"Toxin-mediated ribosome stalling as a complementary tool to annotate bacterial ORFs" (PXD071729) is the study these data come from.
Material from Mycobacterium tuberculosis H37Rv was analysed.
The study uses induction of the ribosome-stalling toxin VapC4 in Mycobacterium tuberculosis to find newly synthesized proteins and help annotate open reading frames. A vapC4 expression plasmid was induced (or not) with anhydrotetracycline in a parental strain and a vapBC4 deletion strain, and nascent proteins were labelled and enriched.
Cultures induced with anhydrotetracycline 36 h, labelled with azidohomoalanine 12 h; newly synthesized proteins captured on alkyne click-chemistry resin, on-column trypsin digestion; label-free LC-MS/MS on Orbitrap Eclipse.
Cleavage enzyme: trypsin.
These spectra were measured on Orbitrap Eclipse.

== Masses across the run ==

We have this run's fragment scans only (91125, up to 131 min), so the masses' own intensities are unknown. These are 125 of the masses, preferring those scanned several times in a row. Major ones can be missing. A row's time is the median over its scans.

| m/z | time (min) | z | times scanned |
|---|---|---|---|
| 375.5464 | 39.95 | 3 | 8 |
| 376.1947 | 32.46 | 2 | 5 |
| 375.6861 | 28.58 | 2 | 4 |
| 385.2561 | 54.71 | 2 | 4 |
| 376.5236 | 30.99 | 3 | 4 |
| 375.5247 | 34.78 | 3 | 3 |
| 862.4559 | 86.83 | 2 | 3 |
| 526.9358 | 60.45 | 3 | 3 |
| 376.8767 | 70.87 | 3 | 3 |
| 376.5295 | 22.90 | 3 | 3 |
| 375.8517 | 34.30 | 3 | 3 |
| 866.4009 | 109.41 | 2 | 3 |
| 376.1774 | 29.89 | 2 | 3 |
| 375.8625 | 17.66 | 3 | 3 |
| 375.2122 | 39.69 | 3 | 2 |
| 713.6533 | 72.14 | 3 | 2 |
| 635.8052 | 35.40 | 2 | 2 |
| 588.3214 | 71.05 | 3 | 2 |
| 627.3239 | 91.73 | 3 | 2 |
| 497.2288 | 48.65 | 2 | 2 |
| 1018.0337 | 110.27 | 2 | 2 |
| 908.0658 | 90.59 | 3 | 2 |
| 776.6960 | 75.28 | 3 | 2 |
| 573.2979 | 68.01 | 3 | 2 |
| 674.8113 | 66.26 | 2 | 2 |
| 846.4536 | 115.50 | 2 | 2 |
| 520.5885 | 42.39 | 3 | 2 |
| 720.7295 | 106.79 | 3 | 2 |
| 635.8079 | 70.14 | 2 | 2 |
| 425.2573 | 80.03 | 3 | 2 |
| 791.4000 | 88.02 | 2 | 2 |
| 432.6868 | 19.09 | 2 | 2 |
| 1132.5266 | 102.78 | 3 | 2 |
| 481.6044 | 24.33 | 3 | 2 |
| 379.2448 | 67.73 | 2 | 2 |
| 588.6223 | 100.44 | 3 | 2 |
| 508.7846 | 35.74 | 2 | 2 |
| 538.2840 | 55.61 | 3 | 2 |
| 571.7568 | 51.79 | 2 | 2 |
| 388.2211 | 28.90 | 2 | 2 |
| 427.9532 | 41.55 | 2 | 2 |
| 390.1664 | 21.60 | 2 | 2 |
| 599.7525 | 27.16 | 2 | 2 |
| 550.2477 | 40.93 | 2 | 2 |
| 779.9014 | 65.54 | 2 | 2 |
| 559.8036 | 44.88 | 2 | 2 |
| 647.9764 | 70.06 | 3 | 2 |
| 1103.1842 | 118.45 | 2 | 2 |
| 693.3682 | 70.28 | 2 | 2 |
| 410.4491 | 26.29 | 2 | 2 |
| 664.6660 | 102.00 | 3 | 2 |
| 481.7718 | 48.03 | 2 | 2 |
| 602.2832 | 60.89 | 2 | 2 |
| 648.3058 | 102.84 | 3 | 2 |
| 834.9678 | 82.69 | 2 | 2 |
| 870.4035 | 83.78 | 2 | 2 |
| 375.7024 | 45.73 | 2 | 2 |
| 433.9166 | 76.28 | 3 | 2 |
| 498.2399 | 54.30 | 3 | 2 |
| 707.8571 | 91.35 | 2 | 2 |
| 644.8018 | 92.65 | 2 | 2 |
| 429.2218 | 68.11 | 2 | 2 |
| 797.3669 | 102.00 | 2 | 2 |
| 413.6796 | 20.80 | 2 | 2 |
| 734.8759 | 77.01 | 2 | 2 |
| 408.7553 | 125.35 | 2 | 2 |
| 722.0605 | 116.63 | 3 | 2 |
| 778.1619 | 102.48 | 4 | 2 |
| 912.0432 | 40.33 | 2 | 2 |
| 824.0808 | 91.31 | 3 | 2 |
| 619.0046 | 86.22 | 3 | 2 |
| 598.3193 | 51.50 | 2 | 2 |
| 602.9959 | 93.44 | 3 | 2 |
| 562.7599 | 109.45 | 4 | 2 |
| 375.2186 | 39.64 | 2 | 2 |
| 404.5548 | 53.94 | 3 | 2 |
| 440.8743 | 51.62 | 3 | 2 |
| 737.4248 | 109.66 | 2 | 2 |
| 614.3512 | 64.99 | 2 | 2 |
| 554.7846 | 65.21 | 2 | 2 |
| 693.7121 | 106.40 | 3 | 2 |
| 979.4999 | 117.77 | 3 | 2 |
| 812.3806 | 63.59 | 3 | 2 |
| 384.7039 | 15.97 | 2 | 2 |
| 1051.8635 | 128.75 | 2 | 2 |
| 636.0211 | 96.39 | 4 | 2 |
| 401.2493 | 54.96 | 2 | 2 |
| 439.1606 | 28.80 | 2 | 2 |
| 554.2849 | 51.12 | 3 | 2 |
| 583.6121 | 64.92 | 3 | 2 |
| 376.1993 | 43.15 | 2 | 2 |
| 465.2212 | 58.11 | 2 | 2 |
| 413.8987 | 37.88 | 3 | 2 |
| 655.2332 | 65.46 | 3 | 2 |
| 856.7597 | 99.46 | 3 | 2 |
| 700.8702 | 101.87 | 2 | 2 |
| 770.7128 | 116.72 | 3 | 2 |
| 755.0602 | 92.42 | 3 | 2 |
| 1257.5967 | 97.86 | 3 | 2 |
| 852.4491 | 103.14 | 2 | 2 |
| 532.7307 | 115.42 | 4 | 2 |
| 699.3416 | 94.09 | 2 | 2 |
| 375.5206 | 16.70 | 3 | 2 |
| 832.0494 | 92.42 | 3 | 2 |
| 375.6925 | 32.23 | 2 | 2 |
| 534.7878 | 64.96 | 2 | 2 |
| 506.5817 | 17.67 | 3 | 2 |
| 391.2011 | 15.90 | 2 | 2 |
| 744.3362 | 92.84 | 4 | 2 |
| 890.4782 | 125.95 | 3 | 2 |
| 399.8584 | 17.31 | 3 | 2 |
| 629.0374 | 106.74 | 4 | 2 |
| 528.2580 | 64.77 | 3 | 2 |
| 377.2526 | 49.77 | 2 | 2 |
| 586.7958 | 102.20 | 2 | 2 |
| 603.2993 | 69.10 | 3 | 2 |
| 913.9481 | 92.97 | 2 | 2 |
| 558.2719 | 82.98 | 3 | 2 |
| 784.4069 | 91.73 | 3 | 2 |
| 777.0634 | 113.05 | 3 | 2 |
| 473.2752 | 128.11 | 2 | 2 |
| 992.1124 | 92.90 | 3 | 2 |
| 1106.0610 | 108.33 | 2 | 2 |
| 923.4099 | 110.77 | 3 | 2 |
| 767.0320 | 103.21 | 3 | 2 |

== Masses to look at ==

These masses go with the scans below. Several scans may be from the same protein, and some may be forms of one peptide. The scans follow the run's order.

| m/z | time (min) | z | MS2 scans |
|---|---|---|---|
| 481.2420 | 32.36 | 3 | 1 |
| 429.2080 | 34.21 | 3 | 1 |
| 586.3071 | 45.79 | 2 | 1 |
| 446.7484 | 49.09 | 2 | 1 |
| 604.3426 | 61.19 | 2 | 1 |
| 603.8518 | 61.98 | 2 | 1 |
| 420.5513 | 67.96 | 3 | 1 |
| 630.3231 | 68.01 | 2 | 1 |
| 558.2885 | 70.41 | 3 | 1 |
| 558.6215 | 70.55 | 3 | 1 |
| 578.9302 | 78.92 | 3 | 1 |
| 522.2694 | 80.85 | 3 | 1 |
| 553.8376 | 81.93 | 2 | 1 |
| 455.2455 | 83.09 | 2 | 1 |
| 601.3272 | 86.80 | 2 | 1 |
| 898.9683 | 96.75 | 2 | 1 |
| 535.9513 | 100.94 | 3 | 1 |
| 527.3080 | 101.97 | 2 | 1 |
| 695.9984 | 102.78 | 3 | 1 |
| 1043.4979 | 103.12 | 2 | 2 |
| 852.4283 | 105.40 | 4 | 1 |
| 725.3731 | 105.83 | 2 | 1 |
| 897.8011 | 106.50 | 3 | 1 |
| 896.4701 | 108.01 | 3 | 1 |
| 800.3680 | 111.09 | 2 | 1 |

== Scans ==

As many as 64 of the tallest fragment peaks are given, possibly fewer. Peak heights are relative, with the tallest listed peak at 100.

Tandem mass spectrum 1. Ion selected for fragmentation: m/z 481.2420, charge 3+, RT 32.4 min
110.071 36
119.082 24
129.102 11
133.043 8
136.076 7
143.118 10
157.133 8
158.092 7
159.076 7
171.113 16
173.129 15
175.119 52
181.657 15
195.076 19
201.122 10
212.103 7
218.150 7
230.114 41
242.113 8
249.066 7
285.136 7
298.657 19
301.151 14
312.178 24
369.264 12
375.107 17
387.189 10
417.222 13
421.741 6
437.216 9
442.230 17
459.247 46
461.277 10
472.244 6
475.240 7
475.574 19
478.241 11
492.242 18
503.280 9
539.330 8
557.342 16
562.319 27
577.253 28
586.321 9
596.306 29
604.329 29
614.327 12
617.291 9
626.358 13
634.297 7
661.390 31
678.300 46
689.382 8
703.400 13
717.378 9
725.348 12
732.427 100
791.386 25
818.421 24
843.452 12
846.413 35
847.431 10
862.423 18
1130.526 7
Assigned peaks: 175.119 y1 +R, 312.178 y2 +H, 459.247 y3 +F, 596.306 y4 +H, 298.657 y4++, 725.348 y5 +E, 369.264 b3 +RLV, 557.342 b5 +TS, 717.378 b6 +C[Carbamidomethyl], 846.413 b7 +E, 492.242 b8++ +H, 634.297 b10++ +FH, 158.092 y1-NH3, 539.330 b5-H2O, 689.382 a6, 818.421 a7, 475.240 p-H2O+++, 475.574 p-NH3+++, 110.071 imm H, 133.043 imm C(cam)
Sequences that fit:
1. RLVTSC[Carbamidomethyl]EHFHR, 0.99
Source protein: Uncharacterized protein Rv2411c (Rv2411c, P9WLA9)
Another precursor seems to contribute: VALTC[Carbamidomethyl]GNAR (2+, m/z 481.25): 171.113 b2, 417.222 y4, 577.253 y5, 678.300 y6, 791.386 y7, 862.423 y8

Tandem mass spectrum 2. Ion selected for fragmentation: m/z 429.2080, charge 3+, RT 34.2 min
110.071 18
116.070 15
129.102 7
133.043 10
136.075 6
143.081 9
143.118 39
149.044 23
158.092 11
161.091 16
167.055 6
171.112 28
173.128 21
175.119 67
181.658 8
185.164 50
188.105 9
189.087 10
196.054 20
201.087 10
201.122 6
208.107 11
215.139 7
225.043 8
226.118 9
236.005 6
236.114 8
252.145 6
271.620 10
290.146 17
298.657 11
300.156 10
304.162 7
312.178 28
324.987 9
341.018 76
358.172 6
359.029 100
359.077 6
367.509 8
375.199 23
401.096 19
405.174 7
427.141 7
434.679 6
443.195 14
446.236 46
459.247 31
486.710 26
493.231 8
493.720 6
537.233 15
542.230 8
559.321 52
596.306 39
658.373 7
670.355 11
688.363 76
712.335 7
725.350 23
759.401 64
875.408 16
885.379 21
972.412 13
Compared with scan 1, this peptide measures about 156.10 Da lighter. Recurring here: that scan's y1, y2, y3, y4, y4++ and y5.
Assigned peaks: 175.119 y1 +R, 312.178 y2 +H, 459.247 y3 +F, 596.306 y4 +H, 298.657 y4++, 725.350 y5 +E, 885.379 y6 +C[Carbamidomethyl], 443.195 y6++, 972.412 y7 +S, 486.710 y7++, 537.233 y8++ +T, 158.092 y1-NH3, 290.146 y4-NH3++, 434.679 y6-NH3++, 185.164 a2, 427.141 int C[Carbamidomethyl]EH, 110.071 imm H, 133.043 imm C(cam)
Sequences that fit:
1. LVTSC[Carbamidomethyl]EHFHR, 0.99
Source protein: Uncharacterized protein Rv2411c (Rv2411c, P9WLA9)

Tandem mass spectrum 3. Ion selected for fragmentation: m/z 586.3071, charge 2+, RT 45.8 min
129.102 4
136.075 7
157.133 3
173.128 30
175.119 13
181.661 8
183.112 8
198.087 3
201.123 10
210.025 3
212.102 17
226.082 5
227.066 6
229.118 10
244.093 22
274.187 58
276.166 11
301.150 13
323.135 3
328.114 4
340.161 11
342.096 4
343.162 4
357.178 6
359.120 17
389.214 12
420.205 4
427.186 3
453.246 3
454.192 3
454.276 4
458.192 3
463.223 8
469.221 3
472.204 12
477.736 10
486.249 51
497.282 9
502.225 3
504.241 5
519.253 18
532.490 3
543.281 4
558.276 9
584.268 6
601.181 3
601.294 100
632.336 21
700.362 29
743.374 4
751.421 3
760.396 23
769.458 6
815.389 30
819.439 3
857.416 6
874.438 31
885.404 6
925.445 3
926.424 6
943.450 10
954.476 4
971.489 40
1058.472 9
Assigned peaks: 175.119 y1 +R, 276.166 y2 +T, 519.253 y4 +NE, 632.336 y5 +L, 760.396 y6 +Q, 874.438 y7 +N, 971.489 y8 +P, 486.249 y8++, 201.123 b2 +SL, 502.225 y4-NH3, 743.374 y6-NH3, 857.416 y7-NH3, 477.736 y8-NH3++, 183.112 b2-H2O, 173.128 a2, 340.161 int PNQ, 357.178 int LNE, 453.246 int LPNQ
Sequences that fit:
1. SLPNQLNETR, 0.99
Source protein: Uncharacterized protein Rv2411c (Rv2411c, P9WLA9)

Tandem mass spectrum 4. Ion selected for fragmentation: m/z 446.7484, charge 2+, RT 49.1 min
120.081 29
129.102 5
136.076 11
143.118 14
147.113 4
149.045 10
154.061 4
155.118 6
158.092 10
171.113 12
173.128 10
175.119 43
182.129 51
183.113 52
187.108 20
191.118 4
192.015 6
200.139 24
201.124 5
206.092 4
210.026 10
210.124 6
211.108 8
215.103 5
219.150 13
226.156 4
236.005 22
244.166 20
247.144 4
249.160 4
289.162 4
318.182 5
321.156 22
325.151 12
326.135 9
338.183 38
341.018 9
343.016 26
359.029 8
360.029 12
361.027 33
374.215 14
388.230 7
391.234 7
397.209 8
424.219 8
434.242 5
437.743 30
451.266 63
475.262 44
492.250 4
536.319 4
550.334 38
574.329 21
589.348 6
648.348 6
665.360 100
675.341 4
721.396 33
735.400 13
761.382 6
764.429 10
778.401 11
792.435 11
Assigned peaks: 175.119 y1 +R, 338.183 y2 +Y, 451.266 y3 +I, 550.334 y4 +V, 665.360 y5 +D, 764.429 y6 +V, 158.092 y1-NH3, 321.156 y2-NH3, 434.242 y3-NH3, 210.124 b2-H2O, 211.108 b2-NH3, 325.151 b3-H2O, 326.135 b3-NH3, 424.219 b4-H2O, 200.139 a2, 437.743 p-H2O++, 187.108 int VD-CO, 215.103 int VD, 136.076 imm Y
Sequences that fit:
1. QVDVIYR, 0.99
Source protein: Uncharacterized protein Rv2411c (Rv2411c, P9WLA9)

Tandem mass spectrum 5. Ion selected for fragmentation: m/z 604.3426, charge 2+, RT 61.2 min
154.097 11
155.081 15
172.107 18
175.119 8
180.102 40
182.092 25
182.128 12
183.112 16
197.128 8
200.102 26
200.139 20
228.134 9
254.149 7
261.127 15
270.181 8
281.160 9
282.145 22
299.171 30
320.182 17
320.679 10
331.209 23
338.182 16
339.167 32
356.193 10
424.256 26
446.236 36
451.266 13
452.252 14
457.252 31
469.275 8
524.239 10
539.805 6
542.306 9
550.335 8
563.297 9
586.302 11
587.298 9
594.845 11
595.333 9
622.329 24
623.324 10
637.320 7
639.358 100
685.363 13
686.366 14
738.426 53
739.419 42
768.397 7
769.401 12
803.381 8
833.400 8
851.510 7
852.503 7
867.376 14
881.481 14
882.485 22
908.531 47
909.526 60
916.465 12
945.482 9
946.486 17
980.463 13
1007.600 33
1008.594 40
Assigned peaks: 175.119 y1 +R, 331.209 y3 +GV, 542.306 y5 +PN, 639.358 y6 +P, 320.182 y6++, 738.426 y7 +V, 851.510 y8 +I, 908.531 y9 +G, 1007.600 y10 +V, 200.102 b2 +QA, 299.171 b3 +V, 356.193 b4 +G, 469.275 b5 +I, 622.329 y6-NH3, 182.092 b2-H2O, 281.160 b3-H2O, 282.145 b3-NH3, 338.182 b4-H2O, 339.167 b4-NH3, 451.266 b5-H2O, 452.252 b5-NH3, 550.335 b6-H2O, 172.107 a2, 594.845 p-H2O++, 595.333 p-NH3++, 197.128 int VP, 228.134 int AVG, 270.181 int VGI
Sequences that fit:
1. QAVGIVPPNGVR selected as M+1, 0.80
2. other, 0.20
Source protein: Uncharacterized protein Rv2411c (Rv2411c, P9WLA9), if the peptide is right

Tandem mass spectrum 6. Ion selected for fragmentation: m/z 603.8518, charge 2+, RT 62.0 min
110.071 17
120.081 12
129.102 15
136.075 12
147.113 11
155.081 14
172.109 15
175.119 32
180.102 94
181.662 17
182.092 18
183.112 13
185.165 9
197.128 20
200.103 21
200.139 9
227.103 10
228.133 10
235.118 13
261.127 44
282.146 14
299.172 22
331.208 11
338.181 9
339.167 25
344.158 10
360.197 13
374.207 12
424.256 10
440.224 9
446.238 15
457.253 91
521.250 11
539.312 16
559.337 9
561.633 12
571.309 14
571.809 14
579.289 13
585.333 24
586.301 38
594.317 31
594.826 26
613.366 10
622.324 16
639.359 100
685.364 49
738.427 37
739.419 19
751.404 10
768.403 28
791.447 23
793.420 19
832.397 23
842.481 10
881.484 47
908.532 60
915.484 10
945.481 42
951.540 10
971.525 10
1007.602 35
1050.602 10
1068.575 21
Assigned peaks: 175.119 y1 +R, 331.208 y3 +GV, 639.359 y6 +PPN, 738.427 y7 +V, 908.532 y9 +GI, 1007.602 y10 +V, 200.103 b2 +QA, 299.172 b3 +V, 182.092 b2-H2O, 282.146 b3-NH3, 338.181 b4-H2O, 339.167 b4-NH3, 172.109 a2, 228.133 int AVG
Sequences that fit:
1. QAVGIVPPNGVR, 0.99
Source protein: Uncharacterized protein Rv2411c (Rv2411c, P9WLA9)
Another precursor seems to contribute: LM[Oxidation]LM[Oxidation]VEPGAGR (2+, m/z 603.30): 261.127 b2, 360.197 y4, 457.253 y5, 521.250 b4, 685.364 y7, 832.397 y8, 945.481 y9

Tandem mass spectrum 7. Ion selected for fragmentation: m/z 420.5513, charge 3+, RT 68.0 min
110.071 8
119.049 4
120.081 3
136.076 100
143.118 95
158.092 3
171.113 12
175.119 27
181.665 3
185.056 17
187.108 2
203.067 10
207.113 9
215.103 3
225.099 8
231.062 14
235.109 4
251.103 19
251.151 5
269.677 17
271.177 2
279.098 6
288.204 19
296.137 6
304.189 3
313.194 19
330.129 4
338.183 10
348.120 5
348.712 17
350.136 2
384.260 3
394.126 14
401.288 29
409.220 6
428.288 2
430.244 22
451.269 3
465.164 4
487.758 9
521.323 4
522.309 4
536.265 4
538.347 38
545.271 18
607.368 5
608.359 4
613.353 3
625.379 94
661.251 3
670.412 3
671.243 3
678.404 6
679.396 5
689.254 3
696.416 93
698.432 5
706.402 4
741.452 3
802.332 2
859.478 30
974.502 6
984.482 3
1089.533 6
Assigned peaks: 175.119 y1 +R, 288.204 y2 +L, 401.288 y3 +L, 538.347 y4 +H, 269.677 y4++, 625.379 y5 +S, 313.194 y5++, 696.416 y6 +A, 348.712 y6++, 859.478 y7 +Y, 430.244 y7++, 974.502 y8 +D, 487.758 y8++, 1089.533 y9 +D, 545.271 y9++, 171.113 b2 +AV, 158.092 y1-NH3, 271.177 y2-NH3, 384.260 y3-NH3, 521.323 y4-NH3, 607.368 y5-H2O, 608.359 y5-NH3, 304.189 y5-H2O++, 678.404 y6-H2O, 679.396 y6-NH3, 536.265 y9-H2O++, 143.118 a2, 187.108 int VD-CO, 203.067 int DD-CO, 207.113 int YA-CO, 215.103 int VD, 225.099 int SH, 231.062 int DD, 235.109 int YA, 251.103 int DY-CO, 251.151 int HL, 279.098 int DY, 296.137 int ASH, 330.129 int VDD, 338.183 int SHL, 350.136 int DYA, 394.126 int DDY, 409.220 int ASHL, 451.269 int SHLL, 465.164 int DDYA, 110.071 imm H, 136.076 imm Y
Sequences that fit:
1. AVDDYASHLLR, 0.99
Source protein: Uncharacterized protein Rv2411c (Rv2411c, P9WLA9)

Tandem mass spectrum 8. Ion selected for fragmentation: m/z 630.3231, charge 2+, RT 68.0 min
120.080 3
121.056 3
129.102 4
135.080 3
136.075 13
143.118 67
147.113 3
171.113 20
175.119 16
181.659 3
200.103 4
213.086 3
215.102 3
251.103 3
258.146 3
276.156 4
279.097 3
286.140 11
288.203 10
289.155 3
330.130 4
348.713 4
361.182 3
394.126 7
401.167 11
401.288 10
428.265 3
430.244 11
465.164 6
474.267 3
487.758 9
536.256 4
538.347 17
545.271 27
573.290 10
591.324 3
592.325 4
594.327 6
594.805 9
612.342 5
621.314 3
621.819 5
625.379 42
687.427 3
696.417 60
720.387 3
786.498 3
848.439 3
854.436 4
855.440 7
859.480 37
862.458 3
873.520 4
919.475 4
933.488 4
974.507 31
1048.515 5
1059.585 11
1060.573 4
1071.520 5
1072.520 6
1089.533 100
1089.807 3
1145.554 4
Same neutral mass as scan 7, in a different charge state and at about the same time. Shared peaks include scan 7's y6, y6++, y7, y7++, y8, y8++, y9 and y9++.
Assigned peaks: 175.119 y1 +R, 288.203 y2 +L, 401.288 y3 +L, 538.347 y4 +H, 625.379 y5 +S, 696.417 y6 +A, 348.713 y6++, 859.480 y7 +Y, 430.244 y7++, 974.507 y8 +D, 487.758 y8++, 1089.533 y9 +D, 545.271 y9++, 594.805 y10++ +V, 171.113 b2 +AV, 286.140 b3 +D, 401.167 b4 +D, 1071.520 y9-H2O, 143.118 a2, 258.146 a3, 621.314 p-H2O++, 215.102 int VD, 251.103 int DY-CO, 279.097 int DY, 330.130 int VDD, 394.126 int DDY, 465.164 int DDYA, 136.075 imm Y, 1072.520 y9-H2O iso1
Sequences that fit:
1. AVDDYASHLLR, 0.99
Source protein: Uncharacterized protein Rv2411c (Rv2411c, P9WLA9)

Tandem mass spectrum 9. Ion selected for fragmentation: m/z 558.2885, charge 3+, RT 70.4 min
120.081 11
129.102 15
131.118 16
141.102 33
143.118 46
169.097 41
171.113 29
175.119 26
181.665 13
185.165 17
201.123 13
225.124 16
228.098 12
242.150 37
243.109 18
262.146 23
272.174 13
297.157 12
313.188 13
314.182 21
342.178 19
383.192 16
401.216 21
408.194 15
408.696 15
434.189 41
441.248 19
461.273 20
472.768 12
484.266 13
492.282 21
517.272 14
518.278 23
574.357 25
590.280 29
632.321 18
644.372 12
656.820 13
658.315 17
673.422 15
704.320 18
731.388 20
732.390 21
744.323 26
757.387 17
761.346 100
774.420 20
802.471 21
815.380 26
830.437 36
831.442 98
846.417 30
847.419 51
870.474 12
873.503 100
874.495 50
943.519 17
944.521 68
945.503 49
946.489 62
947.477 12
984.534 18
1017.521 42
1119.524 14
Assigned peaks: 434.189 y4, 590.280 y6 +GV, 704.320 y7 +N, 761.346 y8 +G, 1119.524 y12, 243.109 b3 +AGN, 342.178 b4 +V, 441.248 b5 +V, 129.102 y1-H2O, 744.323 y8-NH3, 314.182 a4
Sequences that fit:
1. AGNVVLSSAIGNGVGDDK, 0.90
Source protein: Uncharacterized protein Rv2411c (Rv2411c, P9WLA9)
Another precursor seems to contribute: IQAEVLSNLK (2+, m/z 557.83): 242.150 b2, 313.188 b3, 461.273 y4, 574.357 y5, 673.422 y6, 802.471 y7, 873.503 y8

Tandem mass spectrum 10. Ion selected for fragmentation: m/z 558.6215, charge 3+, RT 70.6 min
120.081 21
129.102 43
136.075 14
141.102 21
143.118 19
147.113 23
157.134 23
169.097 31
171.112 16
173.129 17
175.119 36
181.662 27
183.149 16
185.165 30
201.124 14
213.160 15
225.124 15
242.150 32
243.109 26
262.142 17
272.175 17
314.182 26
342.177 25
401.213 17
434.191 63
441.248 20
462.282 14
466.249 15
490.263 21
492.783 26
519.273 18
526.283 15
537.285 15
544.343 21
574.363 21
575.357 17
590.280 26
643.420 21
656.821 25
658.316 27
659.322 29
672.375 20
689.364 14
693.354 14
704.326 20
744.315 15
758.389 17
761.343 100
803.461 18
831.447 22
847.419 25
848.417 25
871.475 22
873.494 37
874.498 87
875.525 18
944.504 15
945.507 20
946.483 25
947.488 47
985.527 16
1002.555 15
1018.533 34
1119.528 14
Assigned peaks: 147.113 y1 +K, 262.142 y2 +D, 434.191 y4 +GD, 590.280 y6 +GV, 704.326 y7 +N, 761.343 y8 +G, 1119.528 y12, 243.109 b3 +AGN, 342.177 b4 +V, 441.248 b5 +V, 129.102 y1-H2O, 744.315 y8-NH3, 314.182 a4, 242.150 int AIG
Sequences that fit:
1. AGNVVLSSAIGNGVGDDK selected as M+1, 0.99
Source protein: Uncharacterized protein Rv2411c (Rv2411c, P9WLA9)

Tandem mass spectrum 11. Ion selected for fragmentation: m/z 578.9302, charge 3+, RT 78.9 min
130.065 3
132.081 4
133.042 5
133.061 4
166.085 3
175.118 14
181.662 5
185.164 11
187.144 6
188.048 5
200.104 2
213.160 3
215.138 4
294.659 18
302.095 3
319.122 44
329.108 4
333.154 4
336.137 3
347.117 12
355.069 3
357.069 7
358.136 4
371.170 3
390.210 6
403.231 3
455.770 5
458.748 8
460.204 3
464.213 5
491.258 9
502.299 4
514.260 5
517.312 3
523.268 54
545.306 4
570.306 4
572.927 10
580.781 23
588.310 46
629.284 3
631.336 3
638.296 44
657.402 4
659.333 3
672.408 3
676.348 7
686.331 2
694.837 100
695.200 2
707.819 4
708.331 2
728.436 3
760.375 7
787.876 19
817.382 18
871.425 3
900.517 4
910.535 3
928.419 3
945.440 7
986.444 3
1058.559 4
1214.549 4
Assigned peaks: 175.118 y1 +R, 403.231 y3 +LD, 502.299 y4 +V, 631.336 y5 +E, 760.375 y6 +E, 458.748 y7++ +R, 523.268 y8++ +E, 580.781 y9++ +D, 638.296 y10++ +D, 694.837 y11++ +L, 787.876 y12++ +W, 347.117 b2 +C[Carbamidomethyl]W, 460.204 b3 +L, 514.260 y8-H2O++, 629.284 y10-H2O++, 686.331 y11-NH3++, 329.108 b2-H2O, 133.042 a1, 319.122 a2, 572.927 p-H2O+++
Sequences that fit:
1. C[Carbamidomethyl]WLDDEREEVLDR, 0.99
Source protein: Uncharacterized protein Rv2411c (Rv2411c, P9WLA9)
Another precursor seems to contribute: VIQGFMIQGGDPTGTGR (3+, m/z 578.63): 213.160 b2, 390.210 y4, 491.258 y5, 545.306 b5, 588.310 y6, 676.348 b6, 817.382 y9, 945.440 y10

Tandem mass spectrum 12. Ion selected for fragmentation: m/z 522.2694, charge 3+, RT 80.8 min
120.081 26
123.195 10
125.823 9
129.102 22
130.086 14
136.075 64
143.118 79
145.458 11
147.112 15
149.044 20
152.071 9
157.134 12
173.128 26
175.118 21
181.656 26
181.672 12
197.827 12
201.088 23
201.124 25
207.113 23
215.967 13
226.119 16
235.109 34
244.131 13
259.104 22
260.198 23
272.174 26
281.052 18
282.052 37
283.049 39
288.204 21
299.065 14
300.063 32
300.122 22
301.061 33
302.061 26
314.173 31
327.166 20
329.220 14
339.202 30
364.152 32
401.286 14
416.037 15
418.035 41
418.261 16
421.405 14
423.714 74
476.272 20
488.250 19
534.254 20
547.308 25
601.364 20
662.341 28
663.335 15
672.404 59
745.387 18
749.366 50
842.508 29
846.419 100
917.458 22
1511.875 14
Assigned peaks: 147.112 y1 +K, 260.198 y2 +L, 476.272 y4 +SE, 547.308 y5 +A, 662.341 y6 +D, 749.366 y7 +S, 846.419 y8 +P, 423.714 y8++, 917.458 y9 +A, 534.254 b5, 129.102 y1-H2O, 130.086 y1-NH3, 143.118 a2, 300.122 int PSD, 314.173 int AEL, 364.152 int YAE, 136.075 imm Y
Sequences that fit:
1. GIYAELAPSDASELK selected as M+1, 0.99
Source protein: Uncharacterized protein Rv2411c (Rv2411c, P9WLA9)

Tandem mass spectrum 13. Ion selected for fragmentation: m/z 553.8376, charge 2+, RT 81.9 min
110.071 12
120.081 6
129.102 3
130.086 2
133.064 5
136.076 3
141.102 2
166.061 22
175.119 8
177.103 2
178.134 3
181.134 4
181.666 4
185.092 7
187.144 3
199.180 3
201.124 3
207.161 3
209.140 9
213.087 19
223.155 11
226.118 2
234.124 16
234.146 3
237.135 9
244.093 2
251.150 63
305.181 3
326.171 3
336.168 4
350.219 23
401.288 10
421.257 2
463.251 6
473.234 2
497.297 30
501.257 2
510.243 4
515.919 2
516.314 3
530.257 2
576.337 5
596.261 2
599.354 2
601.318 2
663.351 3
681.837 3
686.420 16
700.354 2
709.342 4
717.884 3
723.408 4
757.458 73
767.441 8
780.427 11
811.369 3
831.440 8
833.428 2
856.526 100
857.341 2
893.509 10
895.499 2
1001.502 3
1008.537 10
Assigned peaks: 175.119 y1 +R, 401.288 y3 +LI, 516.314 y4 +D, 686.420 y6 +GI, 757.458 y7 +A, 856.526 y8 +V, 497.297 y9++ +H, 251.150 b2 +IH, 350.219 b3 +V, 421.257 b4 +A, 223.155 a2, 209.140 int HV-CO, 237.135 int HV, 110.071 imm H
Sequences that fit:
1. IHVAGIDLIR, 0.99
Source protein: Uncharacterized protein Rv2411c (Rv2411c, P9WLA9)

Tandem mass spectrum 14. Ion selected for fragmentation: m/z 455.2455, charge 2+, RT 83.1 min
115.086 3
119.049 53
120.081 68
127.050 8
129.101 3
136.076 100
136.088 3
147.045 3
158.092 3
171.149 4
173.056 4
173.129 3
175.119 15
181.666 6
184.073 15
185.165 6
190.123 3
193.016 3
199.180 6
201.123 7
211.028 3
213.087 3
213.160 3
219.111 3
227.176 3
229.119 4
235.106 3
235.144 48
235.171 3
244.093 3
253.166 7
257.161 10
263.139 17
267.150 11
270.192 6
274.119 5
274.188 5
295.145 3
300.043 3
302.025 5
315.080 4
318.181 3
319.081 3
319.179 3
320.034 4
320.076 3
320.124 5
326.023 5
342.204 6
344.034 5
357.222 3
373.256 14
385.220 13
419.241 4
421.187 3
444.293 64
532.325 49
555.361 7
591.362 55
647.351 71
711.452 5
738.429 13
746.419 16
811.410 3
Assigned peaks: 419.241 y3 +RPF, 532.325 y4 +L, 746.419 y6 +VD, 263.139 b2 +YV, 647.351 b5 +DLR, 235.144 a2, 201.123 int DL-CO, 229.119 int DL, 270.192 int LR, 385.220 int DLR, 120.081 imm F, 136.076 imm Y
Sequences that fit:
1. YVDLRPF, 0.95
Source protein: Uncharacterized protein Rv2411c (Rv2411c, P9WLA9)

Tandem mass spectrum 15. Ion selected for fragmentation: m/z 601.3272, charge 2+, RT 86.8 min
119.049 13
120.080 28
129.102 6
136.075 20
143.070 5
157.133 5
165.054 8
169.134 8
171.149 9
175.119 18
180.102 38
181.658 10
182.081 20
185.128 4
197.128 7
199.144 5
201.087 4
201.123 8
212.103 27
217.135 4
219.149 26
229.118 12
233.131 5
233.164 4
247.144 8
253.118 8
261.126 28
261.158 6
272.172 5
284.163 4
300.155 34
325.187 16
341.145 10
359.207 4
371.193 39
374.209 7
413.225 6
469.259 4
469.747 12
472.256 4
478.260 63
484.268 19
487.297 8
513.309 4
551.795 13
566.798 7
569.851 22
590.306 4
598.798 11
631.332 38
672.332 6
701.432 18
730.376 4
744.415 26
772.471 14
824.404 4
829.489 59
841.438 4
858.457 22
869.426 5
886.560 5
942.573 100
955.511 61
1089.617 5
Assigned peaks: 175.119 y1 +R, 413.225 y3 +TH, 484.268 y4 +A, 631.332 y5 +F, 744.415 y6 +L, 858.457 y7 +N, 955.511 y8 +P, 478.260 y8++, 551.795 y9++ +F, 247.144 b2 +VF, 841.438 y7-NH3, 469.259 y8-H2O++, 469.747 y8-NH3++, 219.149 a2, 325.187 int PNL, 472.256 int FPNL, 120.080 imm F
Sequences that fit:
1. VFPNLFATHR, 0.99
Source protein: Uncharacterized protein Rv2411c (Rv2411c, P9WLA9)
Another precursor seems to contribute: IM[Oxidation]LGATIAQLR (2+, m/z 601.85): 261.126 b2, 374.209 b3, 487.297 y4, 701.432 y6, 772.471 y7, 829.489 y8, 942.573 y9

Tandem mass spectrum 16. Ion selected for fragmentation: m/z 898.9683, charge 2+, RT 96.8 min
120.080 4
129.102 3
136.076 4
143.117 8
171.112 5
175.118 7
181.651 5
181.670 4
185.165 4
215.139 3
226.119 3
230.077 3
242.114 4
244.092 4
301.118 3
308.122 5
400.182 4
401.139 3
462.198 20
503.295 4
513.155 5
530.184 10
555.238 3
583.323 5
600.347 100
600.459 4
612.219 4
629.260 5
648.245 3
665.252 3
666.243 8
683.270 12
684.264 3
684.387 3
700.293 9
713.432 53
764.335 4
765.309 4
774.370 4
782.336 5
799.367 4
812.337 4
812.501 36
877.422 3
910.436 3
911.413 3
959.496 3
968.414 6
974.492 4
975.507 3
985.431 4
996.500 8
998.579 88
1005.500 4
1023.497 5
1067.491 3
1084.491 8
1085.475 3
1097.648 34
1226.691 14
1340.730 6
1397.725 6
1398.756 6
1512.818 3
Assigned peaks: 175.118 y1 +R, 503.295 y5, 600.347 y6 +P, 713.432 y7 +L, 812.501 y8 +V, 998.579 y9 +W, 1097.648 y10 +V, 1226.691 y11 +E, 1340.730 y12 +N, 171.112 b2 +AV, 400.182 b4 +ND, 700.293 b7 +GNE, 799.367 b8 +V, 985.431 b9 +W, 1084.491 b10 +V, 583.323 y6-NH3, 683.270 b7-NH3, 782.336 b8-NH3, 968.414 b9-NH3, 1067.491 b10-NH3, 143.117 a2, 215.139 int LT, 230.077 int ND, 244.092 int NE
Sequences that fit:
1. AVNDGNEVWVLPGGLTR, 0.99
Source protein: Uncharacterized protein Rv2411c (Rv2411c, P9WLA9)

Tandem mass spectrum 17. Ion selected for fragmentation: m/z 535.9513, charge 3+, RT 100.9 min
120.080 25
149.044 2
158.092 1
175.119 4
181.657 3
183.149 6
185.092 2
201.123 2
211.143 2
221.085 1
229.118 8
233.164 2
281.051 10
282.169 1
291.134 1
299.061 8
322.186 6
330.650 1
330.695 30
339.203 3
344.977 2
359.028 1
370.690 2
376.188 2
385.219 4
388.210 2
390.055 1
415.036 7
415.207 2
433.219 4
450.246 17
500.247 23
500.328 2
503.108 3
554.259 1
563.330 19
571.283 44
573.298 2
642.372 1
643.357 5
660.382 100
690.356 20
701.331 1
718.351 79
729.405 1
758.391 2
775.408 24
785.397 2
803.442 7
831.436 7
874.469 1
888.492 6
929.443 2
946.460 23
Assigned peaks: 175.119 y1 +R, 322.186 y2 +F, 450.246 y3 +Q, 563.330 y4 +L, 282.169 y4++, 660.382 y5 +P, 330.695 y5++, 775.408 y6 +D, 388.210 y6++, 888.492 y7 +L, 385.219 b3 +RID, 500.247 b4 +D, 571.283 b5 +A, 718.351 b6 +F, 831.436 b7 +L, 946.460 b8 +D, 158.092 y1-NH3, 433.219 y3-NH3, 643.357 y5-NH3, 554.259 b5-NH3, 701.331 b6-NH3, 929.443 b8-NH3, 690.356 a6, 803.442 a7, 183.149 int PL-CO, 201.123 int ID-CO, 211.143 int PL, 229.118 int ID, 339.203 int PLQ, 376.188 int FLD, 120.080 imm F
Sequences that fit:
1. RIDDAFLDPLQFR, 0.99
Source protein: Uncharacterized protein Rv2411c (Rv2411c, P9WLA9)

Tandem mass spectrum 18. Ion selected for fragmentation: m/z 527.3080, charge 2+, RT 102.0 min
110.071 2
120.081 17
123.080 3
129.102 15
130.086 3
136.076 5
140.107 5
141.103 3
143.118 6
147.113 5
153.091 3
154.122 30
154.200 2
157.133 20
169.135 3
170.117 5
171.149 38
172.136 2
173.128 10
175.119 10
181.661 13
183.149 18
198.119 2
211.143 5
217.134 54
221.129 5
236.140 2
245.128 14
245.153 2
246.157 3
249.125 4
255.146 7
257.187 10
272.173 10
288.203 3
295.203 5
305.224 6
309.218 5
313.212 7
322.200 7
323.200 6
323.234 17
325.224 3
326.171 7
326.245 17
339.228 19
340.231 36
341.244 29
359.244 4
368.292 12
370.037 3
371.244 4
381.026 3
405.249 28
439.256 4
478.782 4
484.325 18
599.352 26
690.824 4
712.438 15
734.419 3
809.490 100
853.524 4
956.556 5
Assigned peaks: 175.119 y1 +R, 272.173 y2 +P, 371.244 y3 +V, 484.325 y4 +L, 599.352 y5 +D, 712.438 y6 +L, 809.490 y7 +P, 405.249 y7++, 956.556 y8 +F, 478.782 y8++, 245.128 b2 +PF, 255.146 y2-NH3, 217.134 a2, 183.149 int PL-CO, 211.143 int PL, 326.171 int PLD, 439.256 int PLDL, 120.081 imm F
Sequences that fit:
1. PFPLDLVPR, 0.99
Source protein: Uncharacterized protein Rv2411c (Rv2411c, P9WLA9)

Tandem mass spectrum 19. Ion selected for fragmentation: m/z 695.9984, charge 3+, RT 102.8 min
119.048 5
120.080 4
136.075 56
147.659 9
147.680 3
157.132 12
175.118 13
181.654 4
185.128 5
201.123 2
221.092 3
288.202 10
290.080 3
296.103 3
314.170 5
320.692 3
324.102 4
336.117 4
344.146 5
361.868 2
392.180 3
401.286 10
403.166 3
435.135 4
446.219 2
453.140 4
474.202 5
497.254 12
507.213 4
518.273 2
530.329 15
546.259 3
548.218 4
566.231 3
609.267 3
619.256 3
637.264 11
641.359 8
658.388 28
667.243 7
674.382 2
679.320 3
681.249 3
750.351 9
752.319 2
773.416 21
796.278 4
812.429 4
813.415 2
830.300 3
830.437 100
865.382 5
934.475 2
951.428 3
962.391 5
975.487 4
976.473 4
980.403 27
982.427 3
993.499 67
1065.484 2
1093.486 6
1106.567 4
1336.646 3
Assigned peaks: 175.118 y1 +R, 288.202 y2 +L, 401.286 y3 +I, 530.329 y4 +E, 658.388 y5 +Q, 773.416 y6 +D, 830.437 y7 +G, 993.499 y8 +Y, 497.254 y8++, 1336.646 y11 +DDI, 951.428 y15++, 185.128 b2 +AL, 314.170 b3 +E, 474.202 b4 +C[Carbamidomethyl], 637.264 b5 +Y, 750.351 b6 +L, 865.382 b7 +D, 980.403 b8 +D, 1093.486 b9 +I, 641.359 y5-NH3, 320.692 y5-H2O++, 812.429 y7-H2O, 813.415 y7-NH3, 975.487 y8-H2O, 976.473 y8-NH3, 619.256 b5-H2O, 962.391 b8-H2O, 157.132 a2, 609.267 a5, 221.092 int YG, 290.080 int EC[Carbamidomethyl], 296.103 int C[Carbamidomethyl]Y-CO, 324.102 int C[Carbamidomethyl]Y, 336.117 int YGD, 344.146 int LDD, 392.180 int YLD, 403.166 int LEC[Carbamidomethyl], 435.135 int EC[Carbamidomethyl]Y-H2O, 453.140 int EC[Carbamidomethyl]Y, 566.231 int LEC[Carbamidomethyl]Y, 136.075 imm Y
Sequences that fit:
1. ALEC[Carbamidomethyl]YLDDIYGDQEILR, 0.99
Source protein: Uncharacterized protein Rv2411c (Rv2411c, P9WLA9)

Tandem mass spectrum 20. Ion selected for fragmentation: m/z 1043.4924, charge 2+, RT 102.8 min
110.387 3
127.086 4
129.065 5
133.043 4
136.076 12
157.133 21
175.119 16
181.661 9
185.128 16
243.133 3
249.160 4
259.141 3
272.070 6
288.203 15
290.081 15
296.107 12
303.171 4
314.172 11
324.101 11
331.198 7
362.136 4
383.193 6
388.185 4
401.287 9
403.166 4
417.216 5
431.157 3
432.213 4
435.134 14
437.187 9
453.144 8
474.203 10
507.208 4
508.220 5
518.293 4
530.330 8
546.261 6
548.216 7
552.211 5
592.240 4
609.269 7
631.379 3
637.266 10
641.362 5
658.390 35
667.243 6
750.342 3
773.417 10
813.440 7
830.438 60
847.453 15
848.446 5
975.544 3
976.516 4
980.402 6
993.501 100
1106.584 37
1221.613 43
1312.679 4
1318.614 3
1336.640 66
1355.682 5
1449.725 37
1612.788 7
The same neutral mass as scan 19, in a different charge state and at about the same time. Shared peaks include scan 19's y2, y3, y4, y5, y6, y7, y8 and y11.
Assigned peaks: 175.119 y1 +R, 288.203 y2 +L, 401.287 y3 +I, 530.330 y4 +E, 658.390 y5 +Q, 773.417 y6 +D, 830.438 y7 +G, 993.501 y8 +Y, 1106.584 y9 +I, 1221.613 y10 +D, 1336.640 y11 +D, 1449.725 y12 +L, 1612.788 y13 +Y, 185.128 b2 +AL, 314.172 b3 +E, 474.203 b4 +C[Carbamidomethyl], 637.266 b5 +Y, 980.402 b8 +LDD, 641.362 y5-NH3, 157.133 a2, 609.269 a5, 243.133 int LE, 272.070 int EC[Carbamidomethyl]-H2O, 290.081 int EC[Carbamidomethyl], 296.107 int C[Carbamidomethyl]Y-CO, 324.101 int C[Carbamidomethyl]Y, 403.166 int LEC[Carbamidomethyl], 435.134 int EC[Carbamidomethyl]Y-H2O, 437.187 int C[Carbamidomethyl]YL, 453.144 int EC[Carbamidomethyl]Y, 507.208 int YLDD, 552.211 int C[Carbamidomethyl]YLD, 133.043 imm C(cam), 136.076 imm Y
Sequences that fit:
1. ALEC[Carbamidomethyl]YLDDIYGDQEILR, 0.99
Source protein: Uncharacterized protein Rv2411c (Rv2411c, P9WLA9)

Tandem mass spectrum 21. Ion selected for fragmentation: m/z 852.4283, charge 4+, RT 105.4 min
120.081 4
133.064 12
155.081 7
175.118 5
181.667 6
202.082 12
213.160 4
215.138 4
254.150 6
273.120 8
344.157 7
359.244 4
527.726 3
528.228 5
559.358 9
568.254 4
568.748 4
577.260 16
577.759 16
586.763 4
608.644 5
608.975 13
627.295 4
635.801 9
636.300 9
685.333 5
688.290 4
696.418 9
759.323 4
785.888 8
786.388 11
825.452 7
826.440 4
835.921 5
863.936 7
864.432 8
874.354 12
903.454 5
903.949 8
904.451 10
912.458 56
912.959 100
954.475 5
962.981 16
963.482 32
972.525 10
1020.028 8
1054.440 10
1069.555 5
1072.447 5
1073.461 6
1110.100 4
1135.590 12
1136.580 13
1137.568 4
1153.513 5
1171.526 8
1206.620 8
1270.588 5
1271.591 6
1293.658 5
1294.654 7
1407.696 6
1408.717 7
Assigned peaks: 175.118 y1 +R, 359.244 y3 +LA, 559.358 y5 +SL, 696.418 y6 +H, 825.452 y7 +E, 972.525 y8 +F, 1135.590 y9 +Y, 1206.620 y10 +A, 1293.658 y11 +S, 1407.696 y12 +N, 785.888 y13++ +Y, 863.936 y15++ +GV, 912.458 y16++ +P, 608.644 y16+++, 962.981 y17++ +T, 202.082 b2 +NS, 273.120 b3 +A, 344.157 b4 +A, 688.290 b7 +TNE, 759.323 b8 +A, 874.354 b9 +D, 1072.447 b11 +PT, 1171.526 b12 +V, 1270.588 b13 +V, 903.454 y16-H2O++, 903.949 y16-NH3++, 954.475 y17-NH3++, 1054.440 b11-H2O, 1153.513 b12-H2O, 155.081 int PG, 213.160 int VL, 215.138 int LT, 254.150 int PGV, 120.081 imm F, 786.388 y13++ iso1, 864.432 y15++ iso1, 904.451 y16-NH3++ iso1, 912.959 y16++ iso1, 963.482 y17++ iso1, 1271.591 b13 iso1, 1294.654 y11 iso1
Sequences that fit:
1. NSAATNEADPTVVVLTPGVYNSAYFEHSLLAR, 0.99
Source protein: Uncharacterized protein Rv2411c (Rv2411c, P9WLA9)

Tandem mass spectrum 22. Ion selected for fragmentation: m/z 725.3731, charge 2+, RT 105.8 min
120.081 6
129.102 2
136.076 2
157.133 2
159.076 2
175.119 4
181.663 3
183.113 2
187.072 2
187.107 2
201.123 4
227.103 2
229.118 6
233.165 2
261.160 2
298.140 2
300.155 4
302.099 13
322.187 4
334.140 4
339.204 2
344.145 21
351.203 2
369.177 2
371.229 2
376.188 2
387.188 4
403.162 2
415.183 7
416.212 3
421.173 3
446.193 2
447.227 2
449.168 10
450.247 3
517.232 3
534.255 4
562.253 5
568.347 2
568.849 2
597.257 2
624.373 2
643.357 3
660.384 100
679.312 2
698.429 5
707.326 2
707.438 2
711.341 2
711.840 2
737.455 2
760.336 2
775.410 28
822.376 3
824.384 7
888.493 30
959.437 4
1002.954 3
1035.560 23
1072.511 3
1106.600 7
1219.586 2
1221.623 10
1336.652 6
Relative to scan 17, the neutral mass is about 156.10 Da lighter. Recurring here: that scan's y1, y2, y3, y5, y6 and y7. Shifted by that mass: that scan's b3 to 229.118 (b2 here), b4 to 344.145 (b3 here), b5 to 415.183 (b4 here), b6 to 562.253 (b5 here).
Assigned peaks: 175.119 y1 +R, 322.187 y2 +F, 450.247 y3 +Q, 660.384 y5 +PL, 775.410 y6 +D, 888.493 y7 +L, 1035.560 y8 +F, 1106.600 y9 +A, 1221.623 y10 +D, 1336.652 y11 +D, 229.118 b2 +ID, 344.145 b3 +D, 415.183 b4 +A, 562.253 b5 +F, 643.357 y5-NH3, 201.123 a2, 387.188 a4, 534.255 a5, 159.076 int DA-CO, 187.072 int DA, 233.165 int FL-CO, 261.160 int FL, 302.099 int DDA, 334.140 int DAF, 339.204 int PLQ, 376.188 int FLD, 447.227 int DAFL, 449.168 int DDAF, 120.081 imm F
Sequences that fit:
1. IDDAFLDPLQFR, 0.99
Source protein: Uncharacterized protein Rv2411c (Rv2411c, P9WLA9)

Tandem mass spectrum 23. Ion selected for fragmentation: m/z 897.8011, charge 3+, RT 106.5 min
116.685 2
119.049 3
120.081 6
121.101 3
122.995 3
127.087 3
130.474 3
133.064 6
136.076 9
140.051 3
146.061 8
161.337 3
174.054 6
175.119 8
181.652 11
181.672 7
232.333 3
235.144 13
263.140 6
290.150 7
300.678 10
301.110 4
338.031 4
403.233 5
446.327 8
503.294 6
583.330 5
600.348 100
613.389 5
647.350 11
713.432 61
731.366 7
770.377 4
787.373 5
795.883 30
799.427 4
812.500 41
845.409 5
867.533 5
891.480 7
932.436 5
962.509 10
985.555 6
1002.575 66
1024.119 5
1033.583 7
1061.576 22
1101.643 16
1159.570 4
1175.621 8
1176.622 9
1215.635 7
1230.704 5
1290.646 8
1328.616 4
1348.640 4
Against scan 16, the neutral mass is about 894.46 Da heavier. The peaks in common include that scan's y1, y5, y6, y7 and y8.
Assigned peaks: 175.119 y1 +R, 503.294 y5, 600.348 y6 +P, 300.678 y6++, 713.432 y7 +L, 812.500 y8 +V, 1002.575 y9 +W[Trp->Kynurenin], 1101.643 y10 +V, 263.140 b2 +YV, 647.350 b5 +DLR, 891.480 b7 +PF, 962.509 b8 +A, 1061.576 b9 +V, 1175.621 b10 +N, 1290.646 b11 +D, 731.366 b13++ +GN, 795.883 b14++ +E, 845.409 b15++ +V, 985.555 y9-NH3, 787.373 b14-NH3++, 235.144 a2, 1033.583 a9, 290.150 int VW[Trp->Kynurenin], 403.233 int W[Trp->Kynurenin]VL, 120.081 imm F, 136.076 imm Y, 1176.622 b10 iso1
Sequences that fit:
1. YVDLRPFAVNDGNEVW[Trp->Kynurenin]VLPGGLTR, 0.90
Source protein: Uncharacterized protein Rv2411c (Rv2411c, P9WLA9)

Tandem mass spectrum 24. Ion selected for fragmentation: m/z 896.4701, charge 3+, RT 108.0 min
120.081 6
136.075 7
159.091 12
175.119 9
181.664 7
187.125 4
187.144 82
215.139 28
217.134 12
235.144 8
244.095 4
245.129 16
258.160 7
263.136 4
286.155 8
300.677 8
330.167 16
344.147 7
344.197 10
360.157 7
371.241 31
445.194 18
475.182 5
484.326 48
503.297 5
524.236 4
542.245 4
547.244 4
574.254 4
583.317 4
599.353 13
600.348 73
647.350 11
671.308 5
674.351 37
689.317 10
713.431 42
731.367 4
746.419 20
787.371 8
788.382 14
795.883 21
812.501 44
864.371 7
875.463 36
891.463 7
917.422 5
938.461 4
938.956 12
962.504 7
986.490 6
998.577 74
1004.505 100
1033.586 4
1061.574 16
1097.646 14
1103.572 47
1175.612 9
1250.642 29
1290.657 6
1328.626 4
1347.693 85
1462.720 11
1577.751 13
Against scan 23, this peptide measures about 3.99 Da lighter. Recurring here: that scan's b13++, b14++, y1, y5, y6, y6++, y7 and y8. Moved by the same mass: scan 23's y9 to 998.577, y10 to 1097.646.
Assigned peaks: 175.119 y1 +R, 503.297 y5, 600.348 y6 +P, 300.677 y6++, 713.431 y7 +L, 812.501 y8 +V, 998.577 y9 +W, 1097.646 y10 +V, 263.136 b2 +YV, 647.350 b5 +DLR, 891.463 b7 +PF, 962.504 b8 +A, 1061.574 b9 +V, 1175.612 b10 +N, 1290.657 b11 +D, 1347.693 b12 +G, 674.351 b12++, 731.367 b13++ +N, 795.883 b14++ +E, 938.461 b16++ +VW, 258.160 y2-H2O, 371.241 y3-H2O, 583.317 y6-NH3, 245.129 b2-H2O, 360.157 b3-H2O, 787.371 b14-NH3++, 235.144 a2, 1033.586 a9, 244.095 int NE, 286.155 int VW, 120.081 imm F, 136.075 imm Y, 159.091 imm W
Sequences that fit:
1. YVDLRPFAVNDGNEVWVLPGGLTR, 0.99
Source protein: Uncharacterized protein Rv2411c (Rv2411c, P9WLA9)
Another precursor seems to contribute: TLDDPFVEEFDLPVR (2+, m/z 896.44): 215.139 b2, 330.167 b3, 445.194 b4, 484.326 y4, 542.245 b5, 599.353 y5, 689.317 b6, 746.419 y6, 788.382 b7, 875.463 y7, 917.422 b8, 1004.505 y8, 1103.572 y9, 1250.642 y10, 1462.720 y12, 1577.751 y13

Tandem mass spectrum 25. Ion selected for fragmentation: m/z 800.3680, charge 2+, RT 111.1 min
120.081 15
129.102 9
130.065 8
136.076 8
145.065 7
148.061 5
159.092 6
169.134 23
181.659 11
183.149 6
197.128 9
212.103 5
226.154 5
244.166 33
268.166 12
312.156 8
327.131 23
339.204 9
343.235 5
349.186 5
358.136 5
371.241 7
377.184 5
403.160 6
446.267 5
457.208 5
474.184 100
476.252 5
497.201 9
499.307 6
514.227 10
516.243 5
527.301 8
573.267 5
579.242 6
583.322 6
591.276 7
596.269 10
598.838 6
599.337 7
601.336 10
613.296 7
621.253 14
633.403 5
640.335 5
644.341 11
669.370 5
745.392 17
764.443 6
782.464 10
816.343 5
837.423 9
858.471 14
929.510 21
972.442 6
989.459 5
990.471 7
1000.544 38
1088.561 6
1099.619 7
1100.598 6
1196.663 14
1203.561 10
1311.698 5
Assigned peaks: 591.276 y5, 358.136 b3 +DNQ, 457.208 b4 +V, 573.267 y5-H2O, 136.076 imm Y
Sequences that fit:
1. DNQVYMRTTEGER selected as M+1, 0.45
2. other, 0.55
Source protein: Uncharacterized protein Rv2411c (Rv2411c, P9WLA9), if the peptide is right

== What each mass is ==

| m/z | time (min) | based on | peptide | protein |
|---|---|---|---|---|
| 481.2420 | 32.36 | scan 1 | RLVTSC[Carbamidomethyl]EHFHR | Rv2411c |
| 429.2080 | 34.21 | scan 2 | LVTSC[Carbamidomethyl]EHFHR | Rv2411c |
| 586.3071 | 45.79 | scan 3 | SLPNQLNETR | Rv2411c |
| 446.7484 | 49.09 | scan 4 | QVDVIYR | Rv2411c |
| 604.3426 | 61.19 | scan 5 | QAVGIVPPNGVR selected as M+1 (uncertain) | Rv2411c, if the peptide is right |
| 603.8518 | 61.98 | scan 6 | QAVGIVPPNGVR | Rv2411c |
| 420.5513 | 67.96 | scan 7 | AVDDYASHLLR | Rv2411c |
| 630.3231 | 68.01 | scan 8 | AVDDYASHLLR | Rv2411c |
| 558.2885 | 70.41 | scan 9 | AGNVVLSSAIGNGVGDDK | Rv2411c |
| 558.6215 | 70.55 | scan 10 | AGNVVLSSAIGNGVGDDK selected as M+1 | Rv2411c |
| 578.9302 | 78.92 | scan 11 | C[Carbamidomethyl]WLDDEREEVLDR | Rv2411c |
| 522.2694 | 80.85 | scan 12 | GIYAELAPSDASELK selected as M+1 | Rv2411c |
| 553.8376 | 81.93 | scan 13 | IHVAGIDLIR | Rv2411c |
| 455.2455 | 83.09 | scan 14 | YVDLRPF | Rv2411c |
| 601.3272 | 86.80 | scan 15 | VFPNLFATHR | Rv2411c |
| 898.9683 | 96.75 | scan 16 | AVNDGNEVWVLPGGLTR | Rv2411c |
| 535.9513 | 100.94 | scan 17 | RIDDAFLDPLQFR | Rv2411c |
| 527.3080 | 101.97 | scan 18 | PFPLDLVPR | Rv2411c |
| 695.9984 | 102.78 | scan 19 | ALEC[Carbamidomethyl]YLDDIYGDQEILR | Rv2411c |
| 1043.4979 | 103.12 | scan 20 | ALEC[Carbamidomethyl]YLDDIYGDQEILR | Rv2411c |
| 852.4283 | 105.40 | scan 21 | NSAATNEADPTVVVLTPGVYNSAYFEHSLLAR | Rv2411c |
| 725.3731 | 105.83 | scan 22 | IDDAFLDPLQFR | Rv2411c |
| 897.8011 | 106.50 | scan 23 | YVDLRPFAVNDGNEVW[Trp->Kynurenin]VLPGGLTR | Rv2411c |
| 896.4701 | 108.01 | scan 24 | YVDLRPFAVNDGNEVWVLPGGLTR | Rv2411c |
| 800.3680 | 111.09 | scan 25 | DNQVYMRTTEGER selected as M+1 (only a guess) | Rv2411c, if the peptide is right |

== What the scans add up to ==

- Scans 1, 2, 3, 4, 6, 7, 8, 9, 10, 11, 12, 13, 14, 15, 16, 17, 18, 19, 20, 21, 22, 23 and 24: 19 peptides of Uncharacterized protein Rv2411c (Rv2411c, P9WLA9). These scans cover residues 5-14, 54-68, 93-101, 121-137, 144-176, 208-217, 220-230, 234-265, 294-313, 329-346, 374-386 and 451-474 of its 551 residues. Scans 5 and 25 may belong here too.